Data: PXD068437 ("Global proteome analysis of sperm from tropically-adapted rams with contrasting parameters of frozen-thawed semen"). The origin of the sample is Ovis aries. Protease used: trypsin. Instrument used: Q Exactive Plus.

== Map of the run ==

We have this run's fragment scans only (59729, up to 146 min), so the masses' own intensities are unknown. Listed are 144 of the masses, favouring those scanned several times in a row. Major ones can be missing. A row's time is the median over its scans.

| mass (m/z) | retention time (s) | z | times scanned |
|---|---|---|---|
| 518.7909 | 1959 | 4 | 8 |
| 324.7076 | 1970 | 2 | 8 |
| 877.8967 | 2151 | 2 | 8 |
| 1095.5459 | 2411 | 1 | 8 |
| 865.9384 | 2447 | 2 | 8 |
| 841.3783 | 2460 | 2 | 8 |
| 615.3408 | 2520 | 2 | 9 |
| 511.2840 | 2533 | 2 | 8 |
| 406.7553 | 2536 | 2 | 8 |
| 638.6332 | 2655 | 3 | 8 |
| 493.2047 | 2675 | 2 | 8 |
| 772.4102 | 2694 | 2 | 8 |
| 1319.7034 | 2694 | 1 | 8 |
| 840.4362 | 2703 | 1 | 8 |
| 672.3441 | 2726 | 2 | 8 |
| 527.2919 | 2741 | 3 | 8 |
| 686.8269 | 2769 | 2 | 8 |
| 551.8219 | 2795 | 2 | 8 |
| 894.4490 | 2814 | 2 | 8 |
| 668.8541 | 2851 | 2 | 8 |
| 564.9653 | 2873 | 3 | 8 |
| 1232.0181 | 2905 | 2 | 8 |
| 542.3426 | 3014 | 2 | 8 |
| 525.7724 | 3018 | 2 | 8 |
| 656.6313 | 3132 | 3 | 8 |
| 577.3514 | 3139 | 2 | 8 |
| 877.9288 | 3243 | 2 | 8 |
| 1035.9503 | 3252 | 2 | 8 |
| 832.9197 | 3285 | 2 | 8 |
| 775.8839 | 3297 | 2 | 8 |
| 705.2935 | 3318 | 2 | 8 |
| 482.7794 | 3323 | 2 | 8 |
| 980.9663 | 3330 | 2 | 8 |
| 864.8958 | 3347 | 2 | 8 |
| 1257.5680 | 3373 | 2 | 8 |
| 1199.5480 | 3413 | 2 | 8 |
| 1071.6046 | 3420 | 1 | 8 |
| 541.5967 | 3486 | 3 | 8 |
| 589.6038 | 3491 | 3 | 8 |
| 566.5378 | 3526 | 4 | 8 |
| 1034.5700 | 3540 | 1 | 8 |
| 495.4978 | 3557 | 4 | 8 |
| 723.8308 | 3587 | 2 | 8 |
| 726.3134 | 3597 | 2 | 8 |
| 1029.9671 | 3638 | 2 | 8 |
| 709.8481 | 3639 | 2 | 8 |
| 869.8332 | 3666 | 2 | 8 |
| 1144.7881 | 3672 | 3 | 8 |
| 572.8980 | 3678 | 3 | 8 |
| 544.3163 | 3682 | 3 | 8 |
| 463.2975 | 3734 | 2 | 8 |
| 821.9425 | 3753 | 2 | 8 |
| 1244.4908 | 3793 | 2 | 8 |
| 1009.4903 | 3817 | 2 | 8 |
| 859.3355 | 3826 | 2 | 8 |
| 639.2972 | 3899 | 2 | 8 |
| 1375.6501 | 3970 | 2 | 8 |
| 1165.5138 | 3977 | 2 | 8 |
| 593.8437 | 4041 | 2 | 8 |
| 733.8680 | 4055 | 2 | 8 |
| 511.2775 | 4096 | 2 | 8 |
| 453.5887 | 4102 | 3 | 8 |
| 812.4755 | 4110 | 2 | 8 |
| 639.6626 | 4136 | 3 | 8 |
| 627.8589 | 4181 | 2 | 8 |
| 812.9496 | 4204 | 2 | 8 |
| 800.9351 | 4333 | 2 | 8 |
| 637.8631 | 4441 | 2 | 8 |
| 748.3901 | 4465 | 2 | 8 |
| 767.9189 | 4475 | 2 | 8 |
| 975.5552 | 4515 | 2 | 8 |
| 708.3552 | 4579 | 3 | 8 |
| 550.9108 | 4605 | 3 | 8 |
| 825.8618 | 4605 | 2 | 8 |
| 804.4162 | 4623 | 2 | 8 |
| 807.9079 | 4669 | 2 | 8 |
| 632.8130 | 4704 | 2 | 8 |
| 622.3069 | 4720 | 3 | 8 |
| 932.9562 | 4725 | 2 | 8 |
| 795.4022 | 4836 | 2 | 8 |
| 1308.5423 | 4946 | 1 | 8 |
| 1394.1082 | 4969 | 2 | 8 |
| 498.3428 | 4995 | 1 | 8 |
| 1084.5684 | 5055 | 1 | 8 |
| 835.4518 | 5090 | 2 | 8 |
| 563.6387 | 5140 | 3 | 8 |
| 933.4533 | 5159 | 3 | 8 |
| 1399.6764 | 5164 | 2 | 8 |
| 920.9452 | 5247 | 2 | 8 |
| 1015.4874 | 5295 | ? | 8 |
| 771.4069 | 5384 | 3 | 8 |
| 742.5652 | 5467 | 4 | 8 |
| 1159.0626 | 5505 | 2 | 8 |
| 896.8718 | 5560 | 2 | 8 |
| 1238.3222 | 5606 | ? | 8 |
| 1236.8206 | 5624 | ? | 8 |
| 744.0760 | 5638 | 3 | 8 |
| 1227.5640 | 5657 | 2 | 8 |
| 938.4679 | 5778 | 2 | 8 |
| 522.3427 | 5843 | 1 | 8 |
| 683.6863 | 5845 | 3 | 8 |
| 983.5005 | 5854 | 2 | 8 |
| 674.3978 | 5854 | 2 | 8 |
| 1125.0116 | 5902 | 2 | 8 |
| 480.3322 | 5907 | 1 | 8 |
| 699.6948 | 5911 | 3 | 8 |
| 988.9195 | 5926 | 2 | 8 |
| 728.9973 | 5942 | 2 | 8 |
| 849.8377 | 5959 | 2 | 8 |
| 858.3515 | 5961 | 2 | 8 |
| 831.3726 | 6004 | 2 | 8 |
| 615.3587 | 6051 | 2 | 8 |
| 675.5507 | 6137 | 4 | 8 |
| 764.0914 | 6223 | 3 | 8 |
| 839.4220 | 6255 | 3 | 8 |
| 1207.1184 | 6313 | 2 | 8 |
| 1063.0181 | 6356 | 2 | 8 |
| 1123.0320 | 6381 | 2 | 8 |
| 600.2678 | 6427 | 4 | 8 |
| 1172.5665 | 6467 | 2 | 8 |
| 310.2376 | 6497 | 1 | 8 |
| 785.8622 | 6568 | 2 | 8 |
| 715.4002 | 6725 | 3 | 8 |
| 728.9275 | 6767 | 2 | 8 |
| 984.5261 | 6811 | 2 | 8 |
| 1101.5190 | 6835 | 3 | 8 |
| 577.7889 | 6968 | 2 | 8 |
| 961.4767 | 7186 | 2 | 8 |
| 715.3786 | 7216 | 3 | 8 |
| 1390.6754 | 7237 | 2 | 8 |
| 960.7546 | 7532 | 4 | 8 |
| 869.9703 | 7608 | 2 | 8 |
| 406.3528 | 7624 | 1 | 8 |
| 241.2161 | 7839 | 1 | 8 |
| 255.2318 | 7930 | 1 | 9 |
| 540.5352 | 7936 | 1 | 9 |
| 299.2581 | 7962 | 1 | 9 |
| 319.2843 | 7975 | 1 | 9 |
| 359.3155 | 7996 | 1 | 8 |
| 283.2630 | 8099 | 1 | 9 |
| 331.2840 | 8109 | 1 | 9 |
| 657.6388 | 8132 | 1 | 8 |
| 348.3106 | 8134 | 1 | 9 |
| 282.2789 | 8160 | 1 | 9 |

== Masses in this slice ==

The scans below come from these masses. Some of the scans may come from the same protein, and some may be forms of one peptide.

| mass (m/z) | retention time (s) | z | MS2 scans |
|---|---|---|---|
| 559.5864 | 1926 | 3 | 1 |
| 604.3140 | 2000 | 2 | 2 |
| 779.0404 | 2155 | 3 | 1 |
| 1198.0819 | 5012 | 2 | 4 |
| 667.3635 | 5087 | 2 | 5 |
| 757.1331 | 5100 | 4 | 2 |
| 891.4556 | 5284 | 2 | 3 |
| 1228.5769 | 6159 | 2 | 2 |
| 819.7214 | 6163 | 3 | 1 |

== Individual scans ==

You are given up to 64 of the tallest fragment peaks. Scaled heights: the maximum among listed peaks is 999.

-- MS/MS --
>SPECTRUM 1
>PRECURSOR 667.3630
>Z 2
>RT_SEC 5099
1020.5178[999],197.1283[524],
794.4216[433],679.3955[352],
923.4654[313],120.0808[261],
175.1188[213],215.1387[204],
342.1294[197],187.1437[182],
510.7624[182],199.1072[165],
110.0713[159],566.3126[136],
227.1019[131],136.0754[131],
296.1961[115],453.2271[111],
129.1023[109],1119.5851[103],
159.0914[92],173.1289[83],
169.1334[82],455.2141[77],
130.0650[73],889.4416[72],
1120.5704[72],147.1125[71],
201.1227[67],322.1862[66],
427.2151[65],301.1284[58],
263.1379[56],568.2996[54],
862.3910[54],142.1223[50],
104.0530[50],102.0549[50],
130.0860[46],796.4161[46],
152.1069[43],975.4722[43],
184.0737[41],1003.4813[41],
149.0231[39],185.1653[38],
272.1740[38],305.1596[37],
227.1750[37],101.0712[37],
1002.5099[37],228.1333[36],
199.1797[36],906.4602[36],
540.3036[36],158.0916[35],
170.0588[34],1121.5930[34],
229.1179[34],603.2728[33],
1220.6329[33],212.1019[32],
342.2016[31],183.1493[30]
Candidate: LTVPEDLLMFR
Estimated confidence: 99%
Protein: Mannose phosphate isomerase (MPI, A0AC11CGR7)
Assignments:
  102.0549 immonium E
  104.0530 immonium M
  120.0808 immonium F
  158.0916 y(1)-NH3
  173.1289 internal-TV-CO
  175.1188 y(1)
  187.1437 a(2)
  197.1283 b(2)-H2O
  199.1072 internal-PE-CO
  199.1797 internal-LL-CO
  201.1227 internal-TV
  215.1387 b(2)
  227.1019 internal-PE
  227.1750 internal-LL
  229.1179 internal-DL
  296.1961 b(3)-H2O
  305.1596 y(2)-NH3
  322.1862 y(2)
  342.1294 internal-PED
  342.2016 internal-DLL
  427.2151 internal-TVPE
  453.2271 y(3)
  455.2141 internal-PEDL
  510.7624 y(8)^2
  540.3036 b(5)
  566.3126 y(4)
  568.2996 internal-PEDLL
  679.3955 y(5)
  794.4216 y(6)
  923.4654 y(7)
  1002.5099 y(8)-H2O
  1020.5178 y(8)
  1119.5851 y(9)
  1220.6329 y(10)

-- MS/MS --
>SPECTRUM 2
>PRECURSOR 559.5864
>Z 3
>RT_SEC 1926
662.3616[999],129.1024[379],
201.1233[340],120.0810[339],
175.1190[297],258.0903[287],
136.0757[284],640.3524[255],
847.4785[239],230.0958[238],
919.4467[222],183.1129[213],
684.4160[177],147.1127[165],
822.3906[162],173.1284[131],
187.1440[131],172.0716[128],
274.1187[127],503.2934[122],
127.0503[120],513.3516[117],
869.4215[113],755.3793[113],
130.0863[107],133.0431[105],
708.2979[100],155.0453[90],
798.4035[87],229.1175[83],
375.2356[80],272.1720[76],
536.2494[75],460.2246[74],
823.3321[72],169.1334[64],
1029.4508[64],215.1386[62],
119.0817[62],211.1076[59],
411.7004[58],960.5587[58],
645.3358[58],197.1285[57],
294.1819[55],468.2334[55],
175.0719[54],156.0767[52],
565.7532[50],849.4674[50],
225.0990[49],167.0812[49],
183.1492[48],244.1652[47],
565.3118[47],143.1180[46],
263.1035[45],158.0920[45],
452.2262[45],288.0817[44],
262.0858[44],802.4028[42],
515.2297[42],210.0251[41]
Candidate: GNFDITC[Carbamidomethyl]NN[Deamidated]HQSIR
Estimated confidence: 95%
Alternatives: GNFDITC[Carbamidomethyl]N[Deamidated]NHQSIR (confidence 5%)
The site of the modification is ambiguous.
Protein: Uncharacterized protein (LOC114109381, A0AC11CKW4)
Assignments, taking the likeliest candidate:
  120.0810 immonium F
  133.0431 immonium C(cam)
  155.0453 b(2)-NH3
  158.0920 y(1)-NH3
  172.0716 b(2)
  175.1190 y(1)
  375.2356 y(3)
  503.2934 y(4)
  515.2297 y(8)^2
  565.7532 y(9)^2
  640.3524 y(5)
  755.3793 y(6)
  869.4215 y(7)
  1029.4508 y(8)

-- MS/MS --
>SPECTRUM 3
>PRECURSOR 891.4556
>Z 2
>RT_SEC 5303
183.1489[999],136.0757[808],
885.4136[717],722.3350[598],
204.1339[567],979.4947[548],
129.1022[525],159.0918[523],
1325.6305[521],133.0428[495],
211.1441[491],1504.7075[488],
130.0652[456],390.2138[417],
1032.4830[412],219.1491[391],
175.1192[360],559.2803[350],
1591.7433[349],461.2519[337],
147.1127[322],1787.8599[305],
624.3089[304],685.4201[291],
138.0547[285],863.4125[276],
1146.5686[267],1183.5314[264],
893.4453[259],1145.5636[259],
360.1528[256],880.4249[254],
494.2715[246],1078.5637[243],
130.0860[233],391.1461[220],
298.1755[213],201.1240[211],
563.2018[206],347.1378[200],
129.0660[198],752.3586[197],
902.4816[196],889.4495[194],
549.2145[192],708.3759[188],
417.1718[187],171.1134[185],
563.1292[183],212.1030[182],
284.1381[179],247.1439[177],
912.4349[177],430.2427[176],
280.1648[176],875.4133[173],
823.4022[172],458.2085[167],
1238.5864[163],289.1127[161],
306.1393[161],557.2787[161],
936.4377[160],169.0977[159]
Candidate: VFPLSC[Carbamidomethyl]VVQQYAWGK
Estimated confidence: 99%
Protein: Mannose phosphate isomerase (MPI, A0AC11CGR7)
Assignments:
  129.1022 y(1)-H2O
  130.0860 y(1)-NH3
  133.0428 immonium C(cam)
  136.0757 immonium Y
  147.1127 y(1)
  159.0918 immonium W
  204.1339 y(2)
  219.1491 a(2)
  247.1439 b(2)
  280.1648 internal-PLS-H2O
  298.1755 internal-PLS
  347.1378 internal-SC[Carbamidomethyl]V
  390.2138 y(3)
  458.2085 internal-PLSC[Carbamidomethyl]
  461.2519 y(4)
  624.3089 y(5)
  752.3586 y(6)
  863.4125 y(7)-NH3
  880.4249 y(7)
  902.4816 b(8)
  979.4947 y(8)
  1078.5637 y(9)
  1238.5864 y(10)
  1325.6305 y(11)

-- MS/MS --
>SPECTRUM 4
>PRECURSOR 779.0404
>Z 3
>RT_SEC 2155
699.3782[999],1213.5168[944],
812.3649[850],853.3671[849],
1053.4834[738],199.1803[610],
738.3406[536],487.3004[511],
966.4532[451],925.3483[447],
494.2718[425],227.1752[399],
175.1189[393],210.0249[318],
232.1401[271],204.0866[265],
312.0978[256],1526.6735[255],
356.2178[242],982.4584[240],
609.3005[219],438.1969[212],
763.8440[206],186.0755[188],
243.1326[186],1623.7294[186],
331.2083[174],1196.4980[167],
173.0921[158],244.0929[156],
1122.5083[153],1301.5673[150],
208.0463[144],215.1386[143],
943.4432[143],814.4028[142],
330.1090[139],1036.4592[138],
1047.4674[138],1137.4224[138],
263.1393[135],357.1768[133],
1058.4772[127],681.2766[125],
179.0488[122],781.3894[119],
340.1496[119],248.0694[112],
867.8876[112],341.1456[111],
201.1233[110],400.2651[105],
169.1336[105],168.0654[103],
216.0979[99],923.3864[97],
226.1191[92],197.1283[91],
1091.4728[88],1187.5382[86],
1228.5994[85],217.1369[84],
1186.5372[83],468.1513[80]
Candidate: LLELDQPPQDQDEDPDSPKR
Estimated confidence: 99%
Protein: Uncharacterized protein (LOC114109381, A0AC11CKW4)
Assignments:
  175.1189 y(1)
  199.1803 a(2)
  227.1752 b(2)
  341.1456 internal-DQP
  356.2178 b(3)
  357.1768 internal-LDQ
  400.2651 y(3)
  438.1969 internal-DQPP
  487.3004 y(4)
  699.3782 y(6)
  763.8440 y(13)^2
  812.3649 y(14)^2
  814.4028 y(7)
  867.8876 y(15)-NH3^2
  943.4432 y(8)
  1058.4772 y(9)
  1186.5372 y(10)
  1187.5382 y(10) 13C
  1301.5673 y(11)
  1526.6735 y(13)
  1623.7294 y(14)

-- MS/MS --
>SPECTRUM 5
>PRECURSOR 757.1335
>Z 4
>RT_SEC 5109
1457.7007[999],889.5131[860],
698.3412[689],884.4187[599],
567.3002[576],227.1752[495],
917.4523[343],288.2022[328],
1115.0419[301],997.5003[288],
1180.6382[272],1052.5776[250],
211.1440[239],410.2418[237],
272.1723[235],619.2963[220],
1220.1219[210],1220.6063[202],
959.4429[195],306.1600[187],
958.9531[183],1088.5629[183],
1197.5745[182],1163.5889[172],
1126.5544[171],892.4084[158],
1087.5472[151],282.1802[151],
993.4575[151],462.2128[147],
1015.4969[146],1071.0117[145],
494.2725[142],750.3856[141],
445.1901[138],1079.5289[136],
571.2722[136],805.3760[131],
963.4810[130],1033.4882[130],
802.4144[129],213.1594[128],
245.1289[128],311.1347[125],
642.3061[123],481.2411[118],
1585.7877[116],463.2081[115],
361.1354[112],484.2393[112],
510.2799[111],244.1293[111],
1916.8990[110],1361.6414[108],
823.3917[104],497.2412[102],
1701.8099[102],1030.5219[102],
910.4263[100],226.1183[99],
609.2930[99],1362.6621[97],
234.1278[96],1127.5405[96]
Candidate: LLASSDPLAQISEDKPYAELWMGTHPR
Estimated confidence: 99%
Protein: Mannose phosphate isomerase (MPI, A0AC11CGR7)
Assignments:
  211.1440 internal-PL
  227.1752 b(2)
  244.1293 internal-DK
  272.1723 y(2)
  282.1802 internal-PLA
  361.1354 internal-ASSD
  410.2418 internal-PLAQ
  445.1901 internal-ISED
  510.2799 y(4)
  567.3002 y(5)
  698.3412 y(6)
  884.4187 y(7)
  958.9531 y(16)^2
  997.5003 y(8)
  1015.4969 y(17)^2
  1071.0117 y(18)-NH3^2
  1079.5289 y(18)^2
  1115.0419 y(19)^2
  1126.5544 y(9)
  1197.5745 y(10)
  1220.1219 y(21)^2
  1457.7007 y(12)
  1585.7877 y(13)
  1916.8990 y(16)

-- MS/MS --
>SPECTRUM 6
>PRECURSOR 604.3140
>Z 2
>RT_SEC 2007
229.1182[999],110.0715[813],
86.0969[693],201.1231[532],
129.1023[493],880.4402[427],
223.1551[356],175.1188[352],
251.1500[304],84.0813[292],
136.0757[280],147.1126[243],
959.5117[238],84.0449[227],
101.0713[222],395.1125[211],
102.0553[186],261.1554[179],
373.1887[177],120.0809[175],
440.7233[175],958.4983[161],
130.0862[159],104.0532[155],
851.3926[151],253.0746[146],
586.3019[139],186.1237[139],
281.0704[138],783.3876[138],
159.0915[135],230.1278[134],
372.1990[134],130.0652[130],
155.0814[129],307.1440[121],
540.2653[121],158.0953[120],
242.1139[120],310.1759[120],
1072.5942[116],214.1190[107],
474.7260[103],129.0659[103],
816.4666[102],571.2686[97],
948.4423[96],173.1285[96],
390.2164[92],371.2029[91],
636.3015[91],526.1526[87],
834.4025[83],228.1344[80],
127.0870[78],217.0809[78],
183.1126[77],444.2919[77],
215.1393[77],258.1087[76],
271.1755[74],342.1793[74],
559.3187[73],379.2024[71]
Candidate: VEVPGSVTEYK
Estimated confidence: 99%
Protein: Mannose phosphate isomerase (MPI, A0AC11CGR7)
Assignments:
  84.0449 immonium E-H2O
  84.0813 immonium K-NH3
  102.0553 immonium E
  129.1023 y(1)-H2O
  130.0862 y(1)-NH3
  136.0757 immonium Y
  147.1126 y(1)
  201.1231 a(2)
  229.1182 b(2)
  242.1139 internal-PGS
  310.1759 y(2)
  440.7233 y(8)^2
  540.2653 y(4)
  571.2686 internal-PGSVTE
  783.3876 y(7)
  880.4402 y(8)

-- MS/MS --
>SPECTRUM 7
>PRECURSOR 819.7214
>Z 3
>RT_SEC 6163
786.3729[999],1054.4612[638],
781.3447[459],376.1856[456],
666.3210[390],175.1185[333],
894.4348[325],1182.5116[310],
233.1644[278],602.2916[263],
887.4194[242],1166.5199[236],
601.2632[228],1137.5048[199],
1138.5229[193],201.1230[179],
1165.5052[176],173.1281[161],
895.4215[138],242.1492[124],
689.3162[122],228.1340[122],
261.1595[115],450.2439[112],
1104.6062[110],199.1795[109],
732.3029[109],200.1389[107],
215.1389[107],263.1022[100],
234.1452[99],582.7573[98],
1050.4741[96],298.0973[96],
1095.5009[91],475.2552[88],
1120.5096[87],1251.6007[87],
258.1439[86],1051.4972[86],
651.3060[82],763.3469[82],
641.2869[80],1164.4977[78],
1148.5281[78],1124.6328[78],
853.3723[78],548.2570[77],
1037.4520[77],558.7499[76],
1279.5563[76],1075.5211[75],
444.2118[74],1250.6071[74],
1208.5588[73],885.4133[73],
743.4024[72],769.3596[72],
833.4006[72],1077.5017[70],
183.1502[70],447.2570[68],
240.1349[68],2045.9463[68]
Candidate: FIDVPTLC[Carbamidomethyl]EMLSYTPSPSQDR picked at isotope +1
Estimated confidence: 99%
Protein: Mannose phosphate isomerase (MPI, A0AC11CGR7)
Assignments:
  175.1185 y(1)
  233.1644 a(2)
  261.1595 b(2)
  376.1856 b(3)
  444.2118 y(8)^2
  447.2570 a(4)
  475.2552 b(4)
  601.2632 internal-PTLC[Carbamidomethyl]E
  602.2916 y(5)
  689.3162 y(6)
  732.3029 internal-PTLC[Carbamidomethyl]EM
  769.3596 y(7)-NH3
  786.3729 y(7)
  887.4194 y(8)
  1050.4741 y(9)
  1075.5211 b(9)
  1120.5096 y(10)-NH3
  1137.5048 y(10)
  1250.6071 y(11)
  1251.6007 y(11) 13C

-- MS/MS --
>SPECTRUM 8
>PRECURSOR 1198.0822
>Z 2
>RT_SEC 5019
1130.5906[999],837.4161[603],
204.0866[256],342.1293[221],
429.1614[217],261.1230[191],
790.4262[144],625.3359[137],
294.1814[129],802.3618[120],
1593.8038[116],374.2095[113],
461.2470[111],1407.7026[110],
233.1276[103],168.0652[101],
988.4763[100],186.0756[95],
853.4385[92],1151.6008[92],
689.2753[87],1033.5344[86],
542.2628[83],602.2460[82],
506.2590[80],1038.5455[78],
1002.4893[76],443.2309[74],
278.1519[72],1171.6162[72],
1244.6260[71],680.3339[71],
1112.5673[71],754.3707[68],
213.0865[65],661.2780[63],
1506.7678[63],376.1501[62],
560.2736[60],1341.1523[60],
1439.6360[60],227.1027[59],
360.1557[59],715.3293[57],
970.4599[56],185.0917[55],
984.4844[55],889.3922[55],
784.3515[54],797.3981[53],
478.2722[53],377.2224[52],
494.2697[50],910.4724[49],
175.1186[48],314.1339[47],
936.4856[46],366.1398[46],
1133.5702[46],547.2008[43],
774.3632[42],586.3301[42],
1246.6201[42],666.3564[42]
Candidate: SPEDPYLSVYNPPVPDFTVMK
Estimated confidence: 99%
Protein: Mannose phosphate isomerase (MPI, A0AC11CGR7)
Assignments:
  185.0917 b(2)
  213.0865 internal-DP
  227.1027 internal-PE
  261.1230 y(2)-NH3
  278.1519 y(2)
  294.1814 internal-PPV
  314.1339 b(3)
  342.1293 internal-PED
  360.1557 internal-PDF
  374.2095 internal-PYL
  376.1501 internal-DPY
  377.2224 y(3)
  429.1614 b(4)
  461.2470 y(4)-NH3
  478.2722 y(4)
  506.2590 internal-PPVPD
  560.2736 internal-PDFTV
  602.2460 internal-PEDPY
  625.3359 y(5)
  661.2780 a(6)
  689.2753 b(6)
  715.3293 internal-PEDPYL
  774.3632 a(7)
  784.3515 b(7)-H2O
  797.3981 y(14)^2
  802.3618 b(7)
  837.4161 y(7)
  889.3922 b(8)
  936.4856 y(8)
  970.4599 b(9)-H2O
  1033.5344 y(9)
  1112.5673 y(10)-H2O
  1130.5906 y(10)
  1244.6260 y(11)
  1407.7026 y(12)
  1506.7678 y(13)
  1593.8038 y(14)

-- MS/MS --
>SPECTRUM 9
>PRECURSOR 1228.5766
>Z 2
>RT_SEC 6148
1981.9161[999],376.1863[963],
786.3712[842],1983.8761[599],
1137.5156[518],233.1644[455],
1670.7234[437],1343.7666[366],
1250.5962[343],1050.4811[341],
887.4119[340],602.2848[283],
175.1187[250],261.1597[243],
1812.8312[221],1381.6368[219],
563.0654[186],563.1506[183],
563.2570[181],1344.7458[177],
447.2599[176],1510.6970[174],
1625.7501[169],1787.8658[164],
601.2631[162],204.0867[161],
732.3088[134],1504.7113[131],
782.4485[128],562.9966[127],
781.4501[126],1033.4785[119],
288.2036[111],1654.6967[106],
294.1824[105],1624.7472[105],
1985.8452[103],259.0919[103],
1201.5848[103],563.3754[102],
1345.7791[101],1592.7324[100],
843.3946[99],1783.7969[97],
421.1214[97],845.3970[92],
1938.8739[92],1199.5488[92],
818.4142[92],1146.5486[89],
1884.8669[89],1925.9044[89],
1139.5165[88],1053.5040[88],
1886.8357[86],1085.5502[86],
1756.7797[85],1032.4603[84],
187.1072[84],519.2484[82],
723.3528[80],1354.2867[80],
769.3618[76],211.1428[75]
Candidate: FIDVPTLC[Carbamidomethyl]EMLSYTPSPSQDR
Estimated confidence: 99%
Protein: Mannose phosphate isomerase (MPI, A0AC11CGR7)
Assignments:
  175.1187 y(1)
  233.1644 a(2)
  261.1597 b(2)
  376.1863 b(3)
  421.1214 internal-C[Carbamidomethyl]EM
  601.2631 internal-PTLC[Carbamidomethyl]E
  602.2848 y(5)
  732.3088 internal-PTLC[Carbamidomethyl]EM
  786.3712 y(7)
  887.4119 y(8)
  1032.4603 y(9)-H2O
  1050.4811 y(9)
  1137.5156 y(10)
  1250.5962 y(11)
  1381.6368 y(12)
  1510.6970 y(13)
  1670.7234 y(14)
  1783.7969 y(15)
  1884.8669 y(16)
  1981.9161 y(17)

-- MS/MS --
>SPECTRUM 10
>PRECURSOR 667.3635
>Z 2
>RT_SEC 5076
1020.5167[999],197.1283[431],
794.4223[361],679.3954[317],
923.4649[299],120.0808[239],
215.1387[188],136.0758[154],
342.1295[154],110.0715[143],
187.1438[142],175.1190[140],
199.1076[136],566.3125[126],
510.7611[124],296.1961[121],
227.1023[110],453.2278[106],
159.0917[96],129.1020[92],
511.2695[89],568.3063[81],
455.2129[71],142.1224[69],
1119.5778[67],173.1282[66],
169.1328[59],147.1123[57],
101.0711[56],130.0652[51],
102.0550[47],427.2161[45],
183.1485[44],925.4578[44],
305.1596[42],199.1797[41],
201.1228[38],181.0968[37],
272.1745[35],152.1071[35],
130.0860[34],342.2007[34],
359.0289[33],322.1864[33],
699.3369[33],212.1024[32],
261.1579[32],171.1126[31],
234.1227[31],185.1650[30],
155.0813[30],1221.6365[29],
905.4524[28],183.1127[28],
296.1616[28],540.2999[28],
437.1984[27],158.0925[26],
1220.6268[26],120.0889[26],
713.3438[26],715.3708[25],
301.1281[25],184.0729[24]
The same precursor as scan 1 and at about the same time. Shared peaks include that scan's y(4), y(5), y(6), y(7), y(8), y(8)^2, y(9) and y(10).
Candidate: LTVPEDLLMFR
Estimated confidence: 99%
Protein: Mannose phosphate isomerase (MPI, A0AC11CGR7)
Assignments:
  102.0550 immonium E
  120.0808 immonium F
  158.0925 y(1)-NH3
  173.1282 internal-TV-CO
  175.1190 y(1)
  183.1127 internal-TV-H2O
  187.1438 a(2)
  197.1283 b(2)-H2O
  199.1076 internal-PE-CO
  201.1228 internal-TV
  215.1387 b(2)
  227.1023 internal-PE
  296.1961 b(3)-H2O
  305.1596 y(2)-NH3
  322.1864 y(2)
  342.1295 internal-PED
  342.2007 internal-DLL
  427.2161 internal-TVPE
  453.2278 y(3)
  455.2129 internal-PEDL
  510.7611 y(8)^2
  540.2999 b(5)
  566.3125 y(4)
  679.3954 y(5)
  699.3369 internal-PEDLLM
  794.4223 y(6)
  905.4524 y(7)-H2O
  923.4649 y(7)
  1020.5167 y(8)
  1119.5778 y(9)
  1220.6268 y(10)
  1221.6365 y(10) 13C

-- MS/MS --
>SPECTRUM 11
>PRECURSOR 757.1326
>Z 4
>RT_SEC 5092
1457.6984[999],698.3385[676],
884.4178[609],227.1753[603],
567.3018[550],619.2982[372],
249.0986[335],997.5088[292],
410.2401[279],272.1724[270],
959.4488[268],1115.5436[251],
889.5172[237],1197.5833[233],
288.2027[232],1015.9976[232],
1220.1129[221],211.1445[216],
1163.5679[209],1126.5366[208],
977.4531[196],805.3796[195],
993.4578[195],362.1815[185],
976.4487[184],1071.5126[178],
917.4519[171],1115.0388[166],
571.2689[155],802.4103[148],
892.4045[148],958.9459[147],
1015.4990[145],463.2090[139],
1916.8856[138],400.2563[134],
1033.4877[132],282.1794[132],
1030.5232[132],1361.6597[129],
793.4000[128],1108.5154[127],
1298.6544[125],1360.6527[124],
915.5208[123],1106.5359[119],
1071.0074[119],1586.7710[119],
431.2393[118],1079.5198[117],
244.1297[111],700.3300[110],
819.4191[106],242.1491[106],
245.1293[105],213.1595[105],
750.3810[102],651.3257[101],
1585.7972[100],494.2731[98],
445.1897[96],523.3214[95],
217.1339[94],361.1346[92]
The same precursor as scan 5 and at about the same time. Recurring here: that scan's y(12), y(13), y(16), y(16)^2, y(17)^2, y(18)^2, y(19)^2 and y(21)^2.
Candidate: LLASSDPLAQISEDKPYAELWMGTHPR
Estimated confidence: 99%
Protein: Mannose phosphate isomerase (MPI, A0AC11CGR7)
Assignments:
  211.1445 internal-PL
  227.1753 b(2)
  242.1491 internal-QI
  244.1297 internal-DK
  272.1724 y(2)
  282.1794 internal-PLA
  361.1346 internal-ASSD
  410.2401 internal-PLAQ
  445.1897 internal-ISED
  523.3214 internal-PLAQI
  567.3018 y(5)
  698.3385 y(6)
  793.4000 y(13)^2
  884.4178 y(7)
  958.9459 y(16)^2
  959.4488 y(16)^2 13C
  997.5088 y(8)
  1015.4990 y(17)^2
  1015.9976 y(17)^2 13C
  1071.0074 y(18)-NH3^2
  1071.5126 y(18)-NH3^2 13C
  1079.5198 y(18)^2
  1106.5359 y(19)-NH3^2
  1108.5154 y(9)-H2O
  1115.0388 y(19)^2
  1115.5436 y(19)^2 13C
  1126.5366 y(9)
  1197.5833 y(10)
  1220.1129 y(21)^2
  1360.6527 y(11)
  1361.6597 y(11) 13C
  1457.6984 y(12)
  1585.7972 y(13)
  1916.8856 y(16)

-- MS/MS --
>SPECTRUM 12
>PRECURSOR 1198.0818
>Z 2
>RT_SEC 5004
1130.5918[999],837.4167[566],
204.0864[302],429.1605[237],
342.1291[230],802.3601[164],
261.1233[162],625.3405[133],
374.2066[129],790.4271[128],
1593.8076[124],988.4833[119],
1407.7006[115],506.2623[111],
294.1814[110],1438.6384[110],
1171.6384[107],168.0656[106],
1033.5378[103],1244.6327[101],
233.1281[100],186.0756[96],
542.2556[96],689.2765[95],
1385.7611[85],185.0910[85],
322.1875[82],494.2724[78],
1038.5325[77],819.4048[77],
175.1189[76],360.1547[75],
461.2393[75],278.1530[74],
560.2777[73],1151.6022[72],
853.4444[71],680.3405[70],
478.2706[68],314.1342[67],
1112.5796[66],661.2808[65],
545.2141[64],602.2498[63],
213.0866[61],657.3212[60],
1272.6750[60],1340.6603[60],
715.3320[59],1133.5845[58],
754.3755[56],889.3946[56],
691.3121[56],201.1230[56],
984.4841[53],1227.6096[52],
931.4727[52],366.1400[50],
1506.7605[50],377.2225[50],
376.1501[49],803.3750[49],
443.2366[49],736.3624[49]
The same precursor as scan 8 and at about the same time. The peaks in common include that scan's y(5), y(7), y(9), y(10), y(11), y(12), y(13) and y(14).
Candidate: SPEDPYLSVYNPPVPDFTVMK
Estimated confidence: 99%
Protein: Mannose phosphate isomerase (MPI, A0AC11CGR7)
Assignments:
  185.0910 b(2)
  201.1230 internal-LS
  213.0866 internal-DP
  261.1233 y(2)-NH3
  278.1530 y(2)
  294.1814 internal-PPV
  314.1342 b(3)
  342.1291 internal-PED
  360.1547 internal-PDF
  374.2066 internal-PYL
  376.1501 internal-DPY
  377.2225 y(3)
  429.1605 b(4)
  461.2393 y(4)-NH3
  478.2706 y(4)
  506.2623 internal-PPVPD
  625.3405 y(5)
  657.3212 internal-PVPDFT
  661.2808 a(6)
  689.2765 b(6)
  691.3121 internal-PDFTVM
  715.3320 internal-PEDPYL
  802.3601 b(7)
  819.4048 y(7)-H2O
  837.4167 y(7)
  889.3946 b(8)
  1033.5378 y(9)
  1112.5796 y(10)-H2O
  1130.5918 y(10)
  1227.6096 y(11)-NH3
  1244.6327 y(11)
  1407.7006 y(12)
  1506.7605 y(13)
  1593.8076 y(14)

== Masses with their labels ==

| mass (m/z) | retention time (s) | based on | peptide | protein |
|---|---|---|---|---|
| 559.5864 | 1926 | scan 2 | GNFDITC[Carbamidomethyl]NN[Deamidated]HQSIR (site uncertain) | Uncharacterized protein (A0AC11CKW4) |
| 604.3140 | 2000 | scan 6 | VEVPGSVTEYK | MPI |
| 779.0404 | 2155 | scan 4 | LLELDQPPQDQDEDPDSPKR | Uncharacterized protein (A0AC11CKW4) |
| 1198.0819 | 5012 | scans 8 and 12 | SPEDPYLSVYNPPVPDFTVMK | MPI |
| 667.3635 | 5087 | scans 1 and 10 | LTVPEDLLMFR | MPI |
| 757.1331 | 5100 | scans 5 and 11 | LLASSDPLAQISEDKPYAELWMGTHPR | MPI |
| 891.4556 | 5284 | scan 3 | VFPLSC[Carbamidomethyl]VVQQYAWGK | MPI |
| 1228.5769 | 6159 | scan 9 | FIDVPTLC[Carbamidomethyl]EMLSYTPSPSQDR | MPI |
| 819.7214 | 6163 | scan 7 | FIDVPTLC[Carbamidomethyl]EMLSYTPSPSQDR picked at isotope +1 | MPI |

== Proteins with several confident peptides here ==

- Scans 1, 3, 5, 6, 7, 8, 9, 10, 11 and 12: 6 peptides of Mannose phosphate isomerase (MPI, A0AC11CGR7). These scans cover residues 83-97, 107-133, 379-399, 406-437 and 485-495 of its 500 residues.
- Scans 2 and 4: 2 peptides of Uncharacterized protein (LOC114109381, A0AC11CKW4). These scans cover residues 87-106 and 149-162 of its 186 residues.